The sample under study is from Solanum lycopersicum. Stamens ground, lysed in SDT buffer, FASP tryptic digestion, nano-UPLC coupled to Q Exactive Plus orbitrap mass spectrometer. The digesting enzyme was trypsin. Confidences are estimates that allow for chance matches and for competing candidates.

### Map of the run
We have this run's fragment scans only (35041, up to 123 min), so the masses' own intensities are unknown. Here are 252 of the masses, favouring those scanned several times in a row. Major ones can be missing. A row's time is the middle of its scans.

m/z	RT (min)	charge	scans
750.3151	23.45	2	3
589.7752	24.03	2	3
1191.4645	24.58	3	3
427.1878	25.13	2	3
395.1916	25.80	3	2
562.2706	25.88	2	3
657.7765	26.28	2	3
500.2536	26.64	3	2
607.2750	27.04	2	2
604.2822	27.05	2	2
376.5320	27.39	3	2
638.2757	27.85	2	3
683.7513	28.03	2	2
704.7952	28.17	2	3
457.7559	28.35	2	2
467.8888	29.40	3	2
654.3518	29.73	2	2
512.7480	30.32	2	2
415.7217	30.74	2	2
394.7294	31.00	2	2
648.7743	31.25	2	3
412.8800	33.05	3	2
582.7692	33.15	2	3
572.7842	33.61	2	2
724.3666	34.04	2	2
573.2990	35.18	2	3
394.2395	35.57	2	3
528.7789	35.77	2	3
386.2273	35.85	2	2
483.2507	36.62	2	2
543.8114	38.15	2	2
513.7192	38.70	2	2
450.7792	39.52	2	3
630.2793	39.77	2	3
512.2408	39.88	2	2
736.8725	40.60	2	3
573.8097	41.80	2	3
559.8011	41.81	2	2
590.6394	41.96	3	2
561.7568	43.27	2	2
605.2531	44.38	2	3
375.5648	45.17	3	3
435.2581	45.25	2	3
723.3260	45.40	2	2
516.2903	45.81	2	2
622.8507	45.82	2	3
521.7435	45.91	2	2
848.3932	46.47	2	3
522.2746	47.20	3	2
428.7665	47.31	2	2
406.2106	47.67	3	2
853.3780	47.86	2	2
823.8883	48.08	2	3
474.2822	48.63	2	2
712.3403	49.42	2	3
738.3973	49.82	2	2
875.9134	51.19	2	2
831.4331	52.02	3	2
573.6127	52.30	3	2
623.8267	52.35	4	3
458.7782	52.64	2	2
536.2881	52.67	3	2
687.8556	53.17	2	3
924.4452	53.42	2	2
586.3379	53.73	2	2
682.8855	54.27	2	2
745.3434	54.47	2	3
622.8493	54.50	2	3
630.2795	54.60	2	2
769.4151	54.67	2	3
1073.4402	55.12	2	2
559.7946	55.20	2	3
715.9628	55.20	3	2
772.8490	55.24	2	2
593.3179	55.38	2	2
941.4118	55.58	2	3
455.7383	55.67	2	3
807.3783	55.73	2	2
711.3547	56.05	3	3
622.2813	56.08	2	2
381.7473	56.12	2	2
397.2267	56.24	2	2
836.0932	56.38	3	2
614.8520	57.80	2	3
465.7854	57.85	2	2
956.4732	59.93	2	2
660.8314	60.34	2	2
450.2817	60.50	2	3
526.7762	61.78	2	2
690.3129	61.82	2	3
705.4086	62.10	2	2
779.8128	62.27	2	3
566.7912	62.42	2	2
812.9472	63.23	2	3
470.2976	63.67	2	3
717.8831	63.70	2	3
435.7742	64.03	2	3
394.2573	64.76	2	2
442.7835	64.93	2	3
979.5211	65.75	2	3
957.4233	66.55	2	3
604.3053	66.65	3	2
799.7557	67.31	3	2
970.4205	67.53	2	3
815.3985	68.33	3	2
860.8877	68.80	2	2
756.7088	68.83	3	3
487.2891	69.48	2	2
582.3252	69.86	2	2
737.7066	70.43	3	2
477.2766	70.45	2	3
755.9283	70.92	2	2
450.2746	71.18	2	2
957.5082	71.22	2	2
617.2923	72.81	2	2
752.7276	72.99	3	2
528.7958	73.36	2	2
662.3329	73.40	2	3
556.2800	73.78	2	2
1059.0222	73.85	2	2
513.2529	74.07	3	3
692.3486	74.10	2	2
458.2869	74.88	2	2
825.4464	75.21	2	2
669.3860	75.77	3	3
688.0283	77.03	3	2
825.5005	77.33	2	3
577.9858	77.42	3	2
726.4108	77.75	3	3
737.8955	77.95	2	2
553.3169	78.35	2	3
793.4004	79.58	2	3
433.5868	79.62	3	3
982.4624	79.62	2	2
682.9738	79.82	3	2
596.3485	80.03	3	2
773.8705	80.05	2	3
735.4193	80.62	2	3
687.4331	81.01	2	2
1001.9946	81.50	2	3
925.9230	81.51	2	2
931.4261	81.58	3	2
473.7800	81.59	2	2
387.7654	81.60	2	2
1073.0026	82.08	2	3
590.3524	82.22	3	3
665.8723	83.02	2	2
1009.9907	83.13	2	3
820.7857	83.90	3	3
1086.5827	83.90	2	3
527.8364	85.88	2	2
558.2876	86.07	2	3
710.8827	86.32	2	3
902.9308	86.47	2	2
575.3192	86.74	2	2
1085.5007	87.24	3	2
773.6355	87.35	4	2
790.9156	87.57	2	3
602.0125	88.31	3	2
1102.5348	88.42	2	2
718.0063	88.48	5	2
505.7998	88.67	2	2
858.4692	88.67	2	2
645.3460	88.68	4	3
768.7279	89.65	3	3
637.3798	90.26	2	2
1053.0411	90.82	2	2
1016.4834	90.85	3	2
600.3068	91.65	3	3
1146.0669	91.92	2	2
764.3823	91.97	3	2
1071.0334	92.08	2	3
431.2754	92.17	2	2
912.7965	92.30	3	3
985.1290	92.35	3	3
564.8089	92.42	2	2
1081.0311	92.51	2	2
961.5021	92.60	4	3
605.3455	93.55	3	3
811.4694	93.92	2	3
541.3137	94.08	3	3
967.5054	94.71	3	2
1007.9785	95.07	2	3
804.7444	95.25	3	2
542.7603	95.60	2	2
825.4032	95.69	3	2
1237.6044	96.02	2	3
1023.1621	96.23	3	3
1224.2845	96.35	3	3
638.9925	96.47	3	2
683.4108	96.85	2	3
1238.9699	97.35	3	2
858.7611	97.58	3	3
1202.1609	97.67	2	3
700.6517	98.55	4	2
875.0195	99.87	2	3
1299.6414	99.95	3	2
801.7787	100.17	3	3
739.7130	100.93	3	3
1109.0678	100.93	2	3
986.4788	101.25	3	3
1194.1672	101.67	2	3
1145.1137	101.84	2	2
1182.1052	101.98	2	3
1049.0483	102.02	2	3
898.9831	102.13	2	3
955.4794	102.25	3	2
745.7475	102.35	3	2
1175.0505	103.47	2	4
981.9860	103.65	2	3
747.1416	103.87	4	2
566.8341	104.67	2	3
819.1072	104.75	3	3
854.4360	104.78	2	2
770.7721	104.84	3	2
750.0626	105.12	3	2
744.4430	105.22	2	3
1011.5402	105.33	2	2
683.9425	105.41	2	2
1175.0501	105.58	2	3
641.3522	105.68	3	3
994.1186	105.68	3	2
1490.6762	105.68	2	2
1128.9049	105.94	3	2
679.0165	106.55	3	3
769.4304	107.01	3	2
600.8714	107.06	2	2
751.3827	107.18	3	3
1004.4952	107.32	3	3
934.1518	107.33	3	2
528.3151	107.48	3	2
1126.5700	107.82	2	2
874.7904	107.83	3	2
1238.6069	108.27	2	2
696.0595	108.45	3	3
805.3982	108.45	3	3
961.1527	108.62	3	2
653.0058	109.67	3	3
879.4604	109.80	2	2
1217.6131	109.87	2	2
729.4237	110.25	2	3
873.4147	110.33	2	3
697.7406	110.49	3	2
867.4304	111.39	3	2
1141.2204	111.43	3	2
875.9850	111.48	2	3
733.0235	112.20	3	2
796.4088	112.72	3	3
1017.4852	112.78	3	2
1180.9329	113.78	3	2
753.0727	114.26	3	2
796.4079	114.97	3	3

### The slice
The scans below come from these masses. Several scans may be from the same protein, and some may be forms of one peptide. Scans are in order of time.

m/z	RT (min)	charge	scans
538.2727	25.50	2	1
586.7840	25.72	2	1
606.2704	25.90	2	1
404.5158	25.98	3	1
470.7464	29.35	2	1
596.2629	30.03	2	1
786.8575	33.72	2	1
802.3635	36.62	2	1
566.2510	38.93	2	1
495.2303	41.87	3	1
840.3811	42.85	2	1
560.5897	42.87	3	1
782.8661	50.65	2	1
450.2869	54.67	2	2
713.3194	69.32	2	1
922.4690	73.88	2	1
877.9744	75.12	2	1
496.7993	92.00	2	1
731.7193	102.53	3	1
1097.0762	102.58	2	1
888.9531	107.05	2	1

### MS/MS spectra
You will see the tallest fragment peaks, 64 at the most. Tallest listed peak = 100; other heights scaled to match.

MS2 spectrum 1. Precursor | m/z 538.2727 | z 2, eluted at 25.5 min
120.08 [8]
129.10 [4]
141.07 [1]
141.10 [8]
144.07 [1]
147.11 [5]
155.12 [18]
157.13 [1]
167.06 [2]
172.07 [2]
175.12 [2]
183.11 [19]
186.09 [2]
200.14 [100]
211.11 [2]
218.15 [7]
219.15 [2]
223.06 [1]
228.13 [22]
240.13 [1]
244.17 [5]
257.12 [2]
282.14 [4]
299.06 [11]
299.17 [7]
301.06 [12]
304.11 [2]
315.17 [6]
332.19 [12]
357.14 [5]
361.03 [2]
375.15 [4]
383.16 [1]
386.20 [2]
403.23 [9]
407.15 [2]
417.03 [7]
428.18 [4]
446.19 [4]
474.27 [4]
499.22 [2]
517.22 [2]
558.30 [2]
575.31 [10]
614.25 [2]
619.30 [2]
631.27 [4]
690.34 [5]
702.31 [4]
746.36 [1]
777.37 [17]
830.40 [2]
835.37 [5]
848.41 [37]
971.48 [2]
Assignments:
129.10: y1-H2O
147.11: y1
186.09: int. AN
200.14: a2
211.11: b2-NH3
218.15: y2
228.13: b2
257.12: int. AAN
282.14: b3-NH3
299.17: b3
304.11: int. SDT
315.17: y3-NH3
332.19: y3
375.15: int. ASDT
386.20: b4
403.23: y4
474.27: y5
575.31: y6
690.34: y7
777.37: y8
830.40: y9-H2O
848.41: y9
Best match: NIASDTAANAK (99%)
From: Uncharacterized protein (A0A3Q7F9L2)

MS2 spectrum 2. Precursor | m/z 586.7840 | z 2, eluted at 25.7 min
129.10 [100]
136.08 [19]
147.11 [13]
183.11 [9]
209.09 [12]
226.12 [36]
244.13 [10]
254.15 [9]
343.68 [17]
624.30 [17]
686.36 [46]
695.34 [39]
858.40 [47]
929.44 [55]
Assignments:
129.10: y1-H2O
136.08: Imm-Y
147.11: y1
226.12: b2-H2O
244.13: b2
624.30: y6
695.34: y7
858.40: y8
929.44: y9
Best match: DKAYAGYEGAK (98%)
From: Uncharacterized protein (A0A3Q7F9L2)

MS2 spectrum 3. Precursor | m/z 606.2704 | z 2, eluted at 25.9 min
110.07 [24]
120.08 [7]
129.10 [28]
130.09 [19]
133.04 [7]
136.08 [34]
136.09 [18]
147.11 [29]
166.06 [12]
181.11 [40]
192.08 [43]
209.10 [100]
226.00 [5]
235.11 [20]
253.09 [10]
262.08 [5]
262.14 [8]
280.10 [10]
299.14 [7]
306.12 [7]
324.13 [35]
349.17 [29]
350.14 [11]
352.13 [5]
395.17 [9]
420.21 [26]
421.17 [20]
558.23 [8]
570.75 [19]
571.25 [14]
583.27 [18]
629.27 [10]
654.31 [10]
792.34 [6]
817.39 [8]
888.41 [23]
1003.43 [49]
Assignments:
110.07: Imm-H
129.10: y1-H2O
130.09: y1-NH3
136.08: Imm-Y
147.11: y1
181.11: a2
209.10: b2
235.11: int. AY
253.09: int. HD
262.14: y2
306.12: b3-H2O
324.13: b3
349.17: y3
350.14: int. DAY
395.17: b4
420.21: y4
421.17: int. DAYA
558.23: b5
570.75: y10++
583.27: y5
629.27: b6
654.31: y6
792.34: b7
817.39: y7
888.41: y8
1003.43: y9
Best match: AHDAYAYASDK (99%)
From: Uncharacterized protein (A0A3Q7F9L2)

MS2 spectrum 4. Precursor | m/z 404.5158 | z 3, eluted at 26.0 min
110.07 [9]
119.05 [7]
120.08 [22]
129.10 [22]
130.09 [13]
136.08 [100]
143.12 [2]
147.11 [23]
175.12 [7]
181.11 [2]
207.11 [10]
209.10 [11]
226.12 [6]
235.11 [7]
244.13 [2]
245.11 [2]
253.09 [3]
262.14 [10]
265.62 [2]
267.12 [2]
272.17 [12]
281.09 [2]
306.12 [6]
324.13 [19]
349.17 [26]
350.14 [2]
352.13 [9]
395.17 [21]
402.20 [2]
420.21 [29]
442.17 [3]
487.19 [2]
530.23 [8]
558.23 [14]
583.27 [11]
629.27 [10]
The same neutral mass as scan 3, at another charge and at about the same time. Shared peaks include scan 3's b4, b5, b6, y1, y2, y3, y4 and y5.
Assignments:
110.07: Imm-H
129.10: y1-H2O
130.09: y1-NH3
136.08: Imm-Y
147.11: y1
181.11: a2
207.11: int. AY-CO
209.10: b2
235.11: int. AY
244.13: y2-H2O
245.11: y2-NH3
253.09: int. HD
262.14: y2
306.12: b3-H2O
324.13: b3
349.17: y3
395.17: b4
402.20: y4-H2O
420.21: y4
487.19: int. HDAY
530.23: a5
558.23: b5
583.27: y5
629.27: b6
Best match: AHDAYAYASDK (99%)
From: Uncharacterized protein (A0A3Q7F9L2)

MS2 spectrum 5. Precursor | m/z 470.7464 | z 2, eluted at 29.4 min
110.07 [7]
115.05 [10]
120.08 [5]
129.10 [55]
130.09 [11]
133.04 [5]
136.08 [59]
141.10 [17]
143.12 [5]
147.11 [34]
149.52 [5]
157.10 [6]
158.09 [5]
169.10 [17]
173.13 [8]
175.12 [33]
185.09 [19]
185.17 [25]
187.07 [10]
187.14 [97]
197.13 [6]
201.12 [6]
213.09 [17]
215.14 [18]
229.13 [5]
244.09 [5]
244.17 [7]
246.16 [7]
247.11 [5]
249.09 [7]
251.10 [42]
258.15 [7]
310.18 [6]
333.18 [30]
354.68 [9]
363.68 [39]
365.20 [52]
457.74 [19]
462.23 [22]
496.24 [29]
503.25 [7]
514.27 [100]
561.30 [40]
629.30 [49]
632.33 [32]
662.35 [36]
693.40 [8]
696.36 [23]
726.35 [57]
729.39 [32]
Assignments:
158.09: y1-NH3
175.12: y1
187.14: a2
197.13: b2-H2O
215.14: b2
229.13: y4++
246.16: y2
354.68: y7-H2O++
363.68: y7++
462.23: precursor-NH3++
514.27: y5
629.30: y6
726.35: y7
Best match: TLPDGPNAR (99%)
From: Signal recognition particle subunit SRP68 (A0A3Q7GB64)

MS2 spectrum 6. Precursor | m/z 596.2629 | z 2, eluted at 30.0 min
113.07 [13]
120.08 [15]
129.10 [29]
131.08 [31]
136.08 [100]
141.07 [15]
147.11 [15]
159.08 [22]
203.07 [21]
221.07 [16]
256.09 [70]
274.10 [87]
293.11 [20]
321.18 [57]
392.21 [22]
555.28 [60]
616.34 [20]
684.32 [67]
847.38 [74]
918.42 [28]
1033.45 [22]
Assignments:
129.10: y1-H2O
131.08: a2
136.08: Imm-Y
141.07: b2-H2O
147.11: y1
159.08: b2
203.07: int. SD
256.09: b3-H2O
274.10: b3
293.11: int. YE
321.18: y3
392.21: y4
555.28: y5
684.32: y6
847.38: y7
918.42: y8
1033.45: y9
Best match: ASDAYEYASSK (99%)
From: Uncharacterized protein (A0A3Q7F9L2)

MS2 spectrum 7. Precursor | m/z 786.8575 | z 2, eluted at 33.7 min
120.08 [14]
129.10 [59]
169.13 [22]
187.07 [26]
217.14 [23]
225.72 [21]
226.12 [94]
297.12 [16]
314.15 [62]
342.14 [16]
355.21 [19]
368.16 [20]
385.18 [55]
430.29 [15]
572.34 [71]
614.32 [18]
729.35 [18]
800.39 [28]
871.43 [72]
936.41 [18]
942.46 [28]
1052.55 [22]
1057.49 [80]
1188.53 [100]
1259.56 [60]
Assignments:
129.10: y1-H2O
187.07: int. DA
297.12: b3-NH3
314.15: b3
355.21: y3
368.16: b4-NH3
385.18: b4
614.32: y6
729.35: y7
800.39: y8
871.43: y9
942.46: y10
1057.49: y11
1188.53: y12
1259.56: y13
Best match: ANQAMDAAADTASHAK (99%)
From: Uncharacterized protein (A0A3Q7F9L2)

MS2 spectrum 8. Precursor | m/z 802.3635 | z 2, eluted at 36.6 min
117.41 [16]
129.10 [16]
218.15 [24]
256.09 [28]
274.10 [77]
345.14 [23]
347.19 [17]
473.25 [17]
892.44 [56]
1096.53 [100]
Assignments:
129.10: y1-H2O
218.15: y2
256.09: b3-H2O
274.10: b3
345.14: b4
892.44: y9
1096.53: y11
Best match: ASDAYGFASDKASDAK (90%)
From: Uncharacterized protein (A0A3Q7F9L2)

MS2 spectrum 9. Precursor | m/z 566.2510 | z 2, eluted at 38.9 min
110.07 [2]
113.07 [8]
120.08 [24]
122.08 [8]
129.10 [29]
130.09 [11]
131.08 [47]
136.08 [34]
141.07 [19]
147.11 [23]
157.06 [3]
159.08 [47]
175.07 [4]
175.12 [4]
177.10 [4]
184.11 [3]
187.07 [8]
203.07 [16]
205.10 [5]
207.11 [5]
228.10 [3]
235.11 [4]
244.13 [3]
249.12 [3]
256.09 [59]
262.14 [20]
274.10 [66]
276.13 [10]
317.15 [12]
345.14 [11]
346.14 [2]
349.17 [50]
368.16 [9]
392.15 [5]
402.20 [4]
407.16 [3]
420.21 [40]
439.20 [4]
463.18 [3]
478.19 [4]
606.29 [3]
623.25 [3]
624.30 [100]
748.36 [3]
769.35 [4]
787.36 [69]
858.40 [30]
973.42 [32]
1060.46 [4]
Relative to scan 8, the neutral mass is about 472.23 Da lighter. The peaks in common include scan 8's b3 and b4. Shifted by that mass: scan 8's y9 to 420.21 (y4 here), y11 to 624.30 (y6 here).
Assignments:
120.08: Imm-F
129.10: y1-H2O
130.09: y1-NH3
131.08: a2
136.08: Imm-Y
141.07: b2-H2O
147.11: y1
159.08: b2
175.07: int. SD-CO
177.10: int. GF-CO
187.07: int. DA
203.07: int. SD
205.10: int. GF
207.11: int. AY-CO
235.11: int. AY
244.13: y2-H2O
256.09: b3-H2O
262.14: y2
274.10: b3
276.13: int. GFA
317.15: a4
345.14: b4
349.17: y3
368.16: int. YGF
402.20: y4-H2O
407.16: int. DAYG
420.21: y4
439.20: int. AYGF
606.29: y6-H2O
624.30: y6
769.35: y7-H2O
787.36: y7
858.40: y8
973.42: y9
1060.46: y10
Best match: ASDAYGFASDK (99%)
From: Uncharacterized protein (A0A3Q7F9L2)

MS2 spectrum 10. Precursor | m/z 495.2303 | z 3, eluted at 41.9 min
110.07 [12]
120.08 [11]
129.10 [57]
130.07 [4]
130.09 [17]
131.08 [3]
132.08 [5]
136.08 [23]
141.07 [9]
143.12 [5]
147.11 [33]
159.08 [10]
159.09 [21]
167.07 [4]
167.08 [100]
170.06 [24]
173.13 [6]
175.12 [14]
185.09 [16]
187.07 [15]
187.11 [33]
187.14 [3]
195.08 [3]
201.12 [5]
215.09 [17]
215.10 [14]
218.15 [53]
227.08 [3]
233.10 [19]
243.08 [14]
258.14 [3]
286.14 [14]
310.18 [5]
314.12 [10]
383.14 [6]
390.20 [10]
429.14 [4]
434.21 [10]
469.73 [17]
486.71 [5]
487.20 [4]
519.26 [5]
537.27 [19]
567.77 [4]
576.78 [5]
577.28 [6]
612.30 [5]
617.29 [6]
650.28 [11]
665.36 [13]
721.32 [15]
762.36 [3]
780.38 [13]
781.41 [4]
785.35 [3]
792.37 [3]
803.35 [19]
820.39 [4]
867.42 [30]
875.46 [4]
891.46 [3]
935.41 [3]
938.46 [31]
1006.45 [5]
Assignments:
120.08: Imm-F
129.10: y1-H2O
130.09: y1-NH3
147.11: y1
201.12: y2-NH3
218.15: y2
233.10: a2
243.08: b2-H2O
258.14: int. VAS
286.14: int. ADV
314.12: b3-H2O
390.20: y4
429.14: b4-H2O
434.21: y8++
469.73: y9++
519.26: y10++
537.27: y5
567.77: y11-H2O++
576.78: y11++
577.28: y11++ 13C
612.30: y12++
665.36: y6
780.38: y7
867.42: y8
938.46: y9
Best match: EMADVASDKFGDAK (99%)
From: Uncharacterized protein (A0A3Q7F9L2)

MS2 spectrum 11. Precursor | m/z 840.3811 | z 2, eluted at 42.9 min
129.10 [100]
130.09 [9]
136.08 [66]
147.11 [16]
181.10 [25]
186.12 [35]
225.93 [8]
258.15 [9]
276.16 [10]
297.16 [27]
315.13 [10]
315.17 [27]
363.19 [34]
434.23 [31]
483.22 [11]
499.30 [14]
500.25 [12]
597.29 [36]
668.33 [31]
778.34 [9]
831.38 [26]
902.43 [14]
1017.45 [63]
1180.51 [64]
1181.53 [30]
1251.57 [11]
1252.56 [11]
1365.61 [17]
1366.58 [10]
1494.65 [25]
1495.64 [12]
Assignments:
129.10: y1-H2O
130.09: y1-NH3
136.08: Imm-Y
147.11: y1
186.12: b2
258.15: y2-H2O
276.16: y2
297.16: b3-H2O
315.13: int. ENA
315.17: b3
363.19: y3
434.23: y4
483.22: b5-NH3
500.25: b5
597.29: y5
668.33: y6
778.34: b7
831.38: y7
902.43: y8
1017.45: y9
1180.51: y10
1251.57: y11
1365.61: y12
1494.65: y13
Best match: GKENAYDAYAYASEK (99%)
From: Uncharacterized protein (A0A3Q7F9L2)

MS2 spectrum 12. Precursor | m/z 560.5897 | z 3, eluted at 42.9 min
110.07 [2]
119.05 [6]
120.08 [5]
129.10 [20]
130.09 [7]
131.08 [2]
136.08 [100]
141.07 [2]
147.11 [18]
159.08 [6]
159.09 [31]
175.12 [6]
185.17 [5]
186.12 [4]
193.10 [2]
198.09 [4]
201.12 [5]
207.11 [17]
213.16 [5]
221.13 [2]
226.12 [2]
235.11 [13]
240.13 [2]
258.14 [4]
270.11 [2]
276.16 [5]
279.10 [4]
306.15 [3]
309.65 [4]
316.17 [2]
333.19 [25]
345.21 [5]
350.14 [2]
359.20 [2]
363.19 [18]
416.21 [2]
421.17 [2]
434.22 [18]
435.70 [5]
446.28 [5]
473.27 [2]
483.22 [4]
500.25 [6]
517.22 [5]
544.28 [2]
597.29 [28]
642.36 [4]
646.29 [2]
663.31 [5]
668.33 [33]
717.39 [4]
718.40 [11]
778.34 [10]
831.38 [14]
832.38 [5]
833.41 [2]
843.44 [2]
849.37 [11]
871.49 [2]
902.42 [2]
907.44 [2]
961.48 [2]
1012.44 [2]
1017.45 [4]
The same neutral mass as scan 11, at another charge and at about the same time. The peaks in common include scan 11's y2, y3, y4, y5, y6, y7, y8 and y9.
Assignments:
129.10: y1-H2O
130.09: y1-NH3
131.08: int. AS-CO
136.08: Imm-Y
141.07: int. AS-H2O
147.11: y1
159.08: int. AS
186.12: b2
207.11: int. AY-CO
235.11: int. AY
258.14: y2-H2O
276.16: y2
279.10: int. YD
306.15: int. AYA
350.14: int. AYD
363.19: y3
416.21: y4-H2O
421.17: int. AYDA
434.22: y4
483.22: b5-NH3
500.25: b5
597.29: y5
646.29: b6-NH3
663.31: b6
668.33: y6
778.34: b7
831.38: y7
849.37: b8
902.42: y8
1012.44: b9
1017.45: y9
Best match: GKENAYDAYAYASEK (99%)
From: Uncharacterized protein (A0A3Q7F9L2)

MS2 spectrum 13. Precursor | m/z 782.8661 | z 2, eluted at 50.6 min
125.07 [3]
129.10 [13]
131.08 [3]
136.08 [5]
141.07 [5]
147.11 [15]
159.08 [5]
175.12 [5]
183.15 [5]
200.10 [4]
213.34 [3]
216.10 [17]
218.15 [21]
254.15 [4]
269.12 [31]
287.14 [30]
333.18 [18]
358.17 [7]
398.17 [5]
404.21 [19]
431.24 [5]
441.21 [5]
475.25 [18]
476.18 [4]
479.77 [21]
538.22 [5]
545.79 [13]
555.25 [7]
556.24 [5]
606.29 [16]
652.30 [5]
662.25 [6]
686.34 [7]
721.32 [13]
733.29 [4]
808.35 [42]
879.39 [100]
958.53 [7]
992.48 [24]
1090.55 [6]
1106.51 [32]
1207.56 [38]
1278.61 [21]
Assignments:
129.10: y1-H2O
131.08: a2
141.07: b2-H2O
147.11: y1
159.08: b2
200.10: int. QA
216.10: int. SQ
218.15: y2
269.12: b3-H2O
287.14: b3
333.18: y3
358.17: b4
404.21: y4
441.21: b5-H2O
475.25: y5
555.25: b6-H2O
556.24: b6-NH3
606.29: y6
686.34: b7
721.32: y7
808.35: y8
879.39: y9
992.48: y10
1106.51: y11
1207.56: y12
1278.61: y13
Best match: ASQATNIASDMAADAK (99%)
From: Uncharacterized protein (A0A3Q7F9L2)

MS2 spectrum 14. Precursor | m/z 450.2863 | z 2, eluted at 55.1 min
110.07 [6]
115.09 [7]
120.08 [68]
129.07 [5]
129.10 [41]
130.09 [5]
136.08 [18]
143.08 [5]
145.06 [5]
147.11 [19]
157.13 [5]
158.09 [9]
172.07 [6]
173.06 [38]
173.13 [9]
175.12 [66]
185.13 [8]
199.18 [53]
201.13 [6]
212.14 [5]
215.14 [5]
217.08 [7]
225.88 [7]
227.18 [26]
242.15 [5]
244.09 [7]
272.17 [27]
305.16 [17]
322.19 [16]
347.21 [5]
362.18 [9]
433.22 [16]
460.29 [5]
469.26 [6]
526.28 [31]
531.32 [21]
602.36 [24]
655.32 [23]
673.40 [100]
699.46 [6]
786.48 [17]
Assignments:
115.09: int. AA-CO
143.08: int. AA
157.13: int. LA-CO
158.09: y1-NH3
175.12: y1
185.13: int. LA
199.18: a2
215.14: int. LT
227.18: b2
347.21: y3
460.29: y4
531.32: y5
602.36: y6
673.40: y7
786.48: y8
Best match: LLAAALTAR (99%)
From: Sucrase (LOC101248594, A0A3Q7HIW2)
Likely co-fragmented peptide: DGAEGFFR (2+, m/z 449.71): b2 173.06, b3 244.09, y2 322.19, y3 469.26, y4 526.28, y5 655.32

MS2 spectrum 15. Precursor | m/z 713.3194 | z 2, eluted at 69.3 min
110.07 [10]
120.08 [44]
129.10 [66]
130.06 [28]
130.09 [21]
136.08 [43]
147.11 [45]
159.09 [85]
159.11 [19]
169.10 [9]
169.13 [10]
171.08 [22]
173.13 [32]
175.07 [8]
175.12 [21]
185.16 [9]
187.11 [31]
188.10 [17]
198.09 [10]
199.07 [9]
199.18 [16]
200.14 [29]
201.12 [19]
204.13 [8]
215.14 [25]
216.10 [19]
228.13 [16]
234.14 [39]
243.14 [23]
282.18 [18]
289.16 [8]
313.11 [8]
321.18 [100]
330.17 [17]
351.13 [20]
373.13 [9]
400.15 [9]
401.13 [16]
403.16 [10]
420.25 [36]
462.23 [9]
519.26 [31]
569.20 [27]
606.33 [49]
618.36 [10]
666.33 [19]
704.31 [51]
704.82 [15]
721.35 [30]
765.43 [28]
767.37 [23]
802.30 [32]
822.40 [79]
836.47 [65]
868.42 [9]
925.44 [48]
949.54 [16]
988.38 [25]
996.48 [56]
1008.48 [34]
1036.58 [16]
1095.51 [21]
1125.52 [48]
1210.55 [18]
Assignments:
129.10: y1-H2O
130.09: y1-NH3
147.11: y1
159.09: Imm-W
175.07: int. SS
188.10: a2
198.09: b2-H2O
199.07: b2-NH3
216.10: b2
234.14: y2
313.11: b3-H2O
321.18: y3
400.15: b4-H2O
401.13: b4-NH3
403.16: int. WTD
420.25: y4
606.33: y5
704.31: precursor-H2O++
721.35: y6
802.30: b7-H2O
822.40: y7
988.38: b8-H2O
1008.48: y8
1095.51: y9
1210.55: y10
Best match: QSDSWTDWVSSK (99%)
From: Uncharacterized protein (A0A3Q7F9L2)
Likely co-fragmented peptide: VSIEAGTTFGWEK (2+, m/z 712.86): b2 187.11, y3 462.23, y4 519.26, y5 666.33, y6 767.37, y7 868.42, y8 925.44, y9 996.48, y10 1125.52

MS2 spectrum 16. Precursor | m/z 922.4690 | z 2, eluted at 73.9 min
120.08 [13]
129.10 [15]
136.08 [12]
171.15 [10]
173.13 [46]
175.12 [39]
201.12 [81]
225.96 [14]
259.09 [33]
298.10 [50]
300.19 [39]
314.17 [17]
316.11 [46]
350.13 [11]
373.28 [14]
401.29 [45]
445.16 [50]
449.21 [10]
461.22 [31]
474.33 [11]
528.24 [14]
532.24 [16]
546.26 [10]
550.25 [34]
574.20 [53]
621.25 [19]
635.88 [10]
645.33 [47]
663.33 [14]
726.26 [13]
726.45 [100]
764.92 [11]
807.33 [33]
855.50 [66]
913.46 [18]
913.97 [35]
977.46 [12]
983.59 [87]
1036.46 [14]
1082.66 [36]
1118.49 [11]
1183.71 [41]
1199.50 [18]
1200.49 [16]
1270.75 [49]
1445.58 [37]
Assignments:
173.13: int. TV-CO
175.12: y1
201.12: int. TV
259.09: int. EE
298.10: b3-H2O
316.11: b3
401.29: y3
445.16: b4
574.20: b5
635.88: y11++
726.45: y6
764.92: y13++
855.50: y7
913.46: precursor-H2O++
913.97: precursor-H2O++ 13C
983.59: y8
1082.66: y9
1118.49: b10
1183.71: y10
1270.75: y11
Best match: (ac)-GSEEESTVKEPLDLIR (99%)
From: U6 snRNA-associated Sm-like protein LSm3 (LOC101264277, A0A3Q7INH3)

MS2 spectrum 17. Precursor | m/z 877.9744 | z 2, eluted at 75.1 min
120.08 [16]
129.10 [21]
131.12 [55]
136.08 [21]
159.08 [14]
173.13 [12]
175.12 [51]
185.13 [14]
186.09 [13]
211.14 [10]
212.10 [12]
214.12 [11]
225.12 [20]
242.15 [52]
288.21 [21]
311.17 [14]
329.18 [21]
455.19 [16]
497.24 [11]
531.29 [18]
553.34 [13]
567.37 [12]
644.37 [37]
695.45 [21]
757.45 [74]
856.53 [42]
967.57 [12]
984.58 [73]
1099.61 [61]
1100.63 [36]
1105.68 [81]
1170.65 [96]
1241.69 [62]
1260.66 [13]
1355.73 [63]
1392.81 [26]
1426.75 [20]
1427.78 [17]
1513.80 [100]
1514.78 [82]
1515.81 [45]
Assignments:
159.08: int. SA
175.12: y1
186.09: int. AN
225.12: b2-NH3
242.15: b2
288.21: y2
311.17: b3-H2O
329.18: b3
497.24: b5-NH3
531.29: y4
644.37: y5
757.45: y6
856.53: y7
984.58: y8
1099.61: y9
1170.65: y10
1241.69: y11
1355.73: y12
1426.75: y13
1513.80: y14
Best match: LQSANAADQVIINELR (99%)
From: Signal recognition particle subunit SRP68 (A0A3Q7GB64)

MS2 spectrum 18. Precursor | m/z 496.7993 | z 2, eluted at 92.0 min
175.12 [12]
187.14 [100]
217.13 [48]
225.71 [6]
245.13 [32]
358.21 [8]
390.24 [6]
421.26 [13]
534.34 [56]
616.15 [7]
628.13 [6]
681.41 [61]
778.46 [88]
Assignments:
175.12: y1
187.14: a2
217.13: int. PF-CO
245.13: int. PF
358.21: int. IPF
421.26: y3
534.34: y4
681.41: y5
778.46: y6
Best match: TIPFLFVR (99%)
From: U6 snRNA-associated Sm-like protein LSm3 (LOC101264277, A0A3Q7INH3)

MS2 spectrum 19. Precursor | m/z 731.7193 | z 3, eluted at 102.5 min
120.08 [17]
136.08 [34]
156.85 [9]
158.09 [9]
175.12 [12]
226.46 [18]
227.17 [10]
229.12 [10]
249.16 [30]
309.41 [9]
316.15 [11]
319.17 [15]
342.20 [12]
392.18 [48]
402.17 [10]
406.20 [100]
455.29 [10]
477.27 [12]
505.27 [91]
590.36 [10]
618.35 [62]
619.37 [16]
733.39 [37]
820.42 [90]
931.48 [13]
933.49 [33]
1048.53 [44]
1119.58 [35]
Assignments:
136.08: Imm-Y
158.09: y1-NH3
175.12: y1
227.17: int. LL
229.12: int. DL
249.16: a2
316.15: int. DLS
319.17: y3
342.20: int. DLL
392.18: b3
402.17: int. NTAD
406.20: y4
455.29: int. DLLL
477.27: a4
505.27: b4
618.35: b5
733.39: y7
820.42: y8
933.49: y9
1048.53: y10
1119.58: y11
Best match: LYDLLLQNTADLSDLVSSGR (99%)
From: Signal recognition particle subunit SRP68 (A0A3Q7GB64)

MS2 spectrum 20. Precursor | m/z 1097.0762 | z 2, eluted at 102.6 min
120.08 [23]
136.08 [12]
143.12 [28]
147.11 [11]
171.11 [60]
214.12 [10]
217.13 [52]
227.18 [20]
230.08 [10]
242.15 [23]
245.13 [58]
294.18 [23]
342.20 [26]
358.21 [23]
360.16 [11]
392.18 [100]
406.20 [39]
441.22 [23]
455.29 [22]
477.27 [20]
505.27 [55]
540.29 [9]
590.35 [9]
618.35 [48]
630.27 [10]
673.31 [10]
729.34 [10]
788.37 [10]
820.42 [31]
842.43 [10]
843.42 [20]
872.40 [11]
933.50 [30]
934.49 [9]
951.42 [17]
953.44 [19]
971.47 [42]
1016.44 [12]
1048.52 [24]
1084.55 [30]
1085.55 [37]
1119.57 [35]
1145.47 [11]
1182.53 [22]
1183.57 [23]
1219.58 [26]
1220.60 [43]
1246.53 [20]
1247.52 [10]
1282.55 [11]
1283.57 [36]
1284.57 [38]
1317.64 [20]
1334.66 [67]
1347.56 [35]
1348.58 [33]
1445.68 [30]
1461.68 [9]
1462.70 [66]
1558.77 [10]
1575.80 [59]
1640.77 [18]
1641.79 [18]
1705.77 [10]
Same neutral mass as scan 19, in a different charge state and at about the same time. Shared peaks include that scan's b3, b4, b5, y4, y8, y9, y10 and y11.
Assignments:
136.08: Imm-Y
342.20: int. DLL
392.18: b3
406.20: y4
455.29: int. DLLL
477.27: a4
505.27: b4
590.35: a5
618.35: b5
820.42: y8
933.50: y9
1048.52: y10
1119.57: y11
1220.60: y12
1317.64: y13-NH3
1334.66: y13
1445.68: y14-NH3
1462.70: y14
1558.77: b14-NH3
1575.80: b14
Best match: LYDLLLQNTADLSDLVSSGR (99%)
From: Signal recognition particle subunit SRP68 (A0A3Q7GB64)
Likely co-fragmented peptide: VALQSDDIELVAVNDPFITTEYM(ox)TYM(ox)FK (3+, m/z 1095.86): y1 147.11, b2 171.11, y2 294.18, y3 441.22, b7 729.34, b8 842.43, b9 971.47, b10 1084.55

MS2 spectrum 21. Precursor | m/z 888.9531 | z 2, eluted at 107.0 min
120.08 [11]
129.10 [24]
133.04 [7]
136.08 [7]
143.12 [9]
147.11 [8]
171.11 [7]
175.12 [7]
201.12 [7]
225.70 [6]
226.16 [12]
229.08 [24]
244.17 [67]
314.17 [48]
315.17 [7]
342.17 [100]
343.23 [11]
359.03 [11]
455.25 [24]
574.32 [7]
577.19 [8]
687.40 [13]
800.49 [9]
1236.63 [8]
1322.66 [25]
Assignments: none
Best match: no confident match

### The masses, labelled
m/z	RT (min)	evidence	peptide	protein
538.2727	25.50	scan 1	NIASDTAANAK	Uncharacterized protein (A0A3Q7F9L2)
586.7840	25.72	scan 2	DKAYAGYEGAK	Uncharacterized protein (A0A3Q7F9L2)
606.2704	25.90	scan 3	AHDAYAYASDK	Uncharacterized protein (A0A3Q7F9L2)
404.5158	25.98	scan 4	AHDAYAYASDK	Uncharacterized protein (A0A3Q7F9L2)
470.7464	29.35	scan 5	TLPDGPNAR	Signal recognition particle subunit SRP68 (A0A3Q7GB64)
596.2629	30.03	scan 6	ASDAYEYASSK	Uncharacterized protein (A0A3Q7F9L2)
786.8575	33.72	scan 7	ANQAMDAAADTASHAK	Uncharacterized protein (A0A3Q7F9L2)
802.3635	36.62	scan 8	ASDAYGFASDKASDAK	Uncharacterized protein (A0A3Q7F9L2)
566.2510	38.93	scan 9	ASDAYGFASDK	Uncharacterized protein (A0A3Q7F9L2)
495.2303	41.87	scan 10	EMADVASDKFGDAK	Uncharacterized protein (A0A3Q7F9L2)
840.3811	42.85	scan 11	GKENAYDAYAYASEK	Uncharacterized protein (A0A3Q7F9L2)
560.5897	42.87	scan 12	GKENAYDAYAYASEK	Uncharacterized protein (A0A3Q7F9L2)
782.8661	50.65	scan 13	ASQATNIASDMAADAK	Uncharacterized protein (A0A3Q7F9L2)
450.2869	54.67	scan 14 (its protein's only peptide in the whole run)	LLAAALTAR	Sucrase (A0A3Q7HIW2) (rests on one peptide)
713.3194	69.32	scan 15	QSDSWTDWVSSK	Uncharacterized protein (A0A3Q7F9L2)
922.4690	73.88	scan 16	(ac)-GSEEESTVKEPLDLIR	U6 snRNA-associated Sm-like protein LSm3 (A0A3Q7INH3)
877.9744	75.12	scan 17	LQSANAADQVIINELR	Signal recognition particle subunit SRP68 (A0A3Q7GB64)
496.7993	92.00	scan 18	TIPFLFVR	U6 snRNA-associated Sm-like protein LSm3 (A0A3Q7INH3)
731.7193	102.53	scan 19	LYDLLLQNTADLSDLVSSGR	Signal recognition particle subunit SRP68 (A0A3Q7GB64)
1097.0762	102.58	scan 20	LYDLLLQNTADLSDLVSSGR	Signal recognition particle subunit SRP68 (A0A3Q7GB64)
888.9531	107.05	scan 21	no label	-

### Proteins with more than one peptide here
- Scans 1, 2, 3, 4, 6, 7, 8, 9, 10, 11, 12, 13 and 15: 11 peptides of Uncharacterized protein (A0A3Q7F9L2). These scans cover residues 100-111, 158-171, 178-193, 196-210, 242-252, 270-296, 332-347, 376-386 and 400-410 of its 458 residues.
- Scans 5, 17, 19 and 20: 3 peptides of Signal recognition particle subunit SRP68 (A0A3Q7GB64). These scans cover residues 137-145, 418-437 and 496-511 of its 627 residues.
- Scans 16 and 18: 2 peptides of U6 snRNA-associated Sm-like protein LSm3 (LOC101264277, A0A3Q7INH3). These scans cover residues 2-17 and 76-83 of its 97 residues.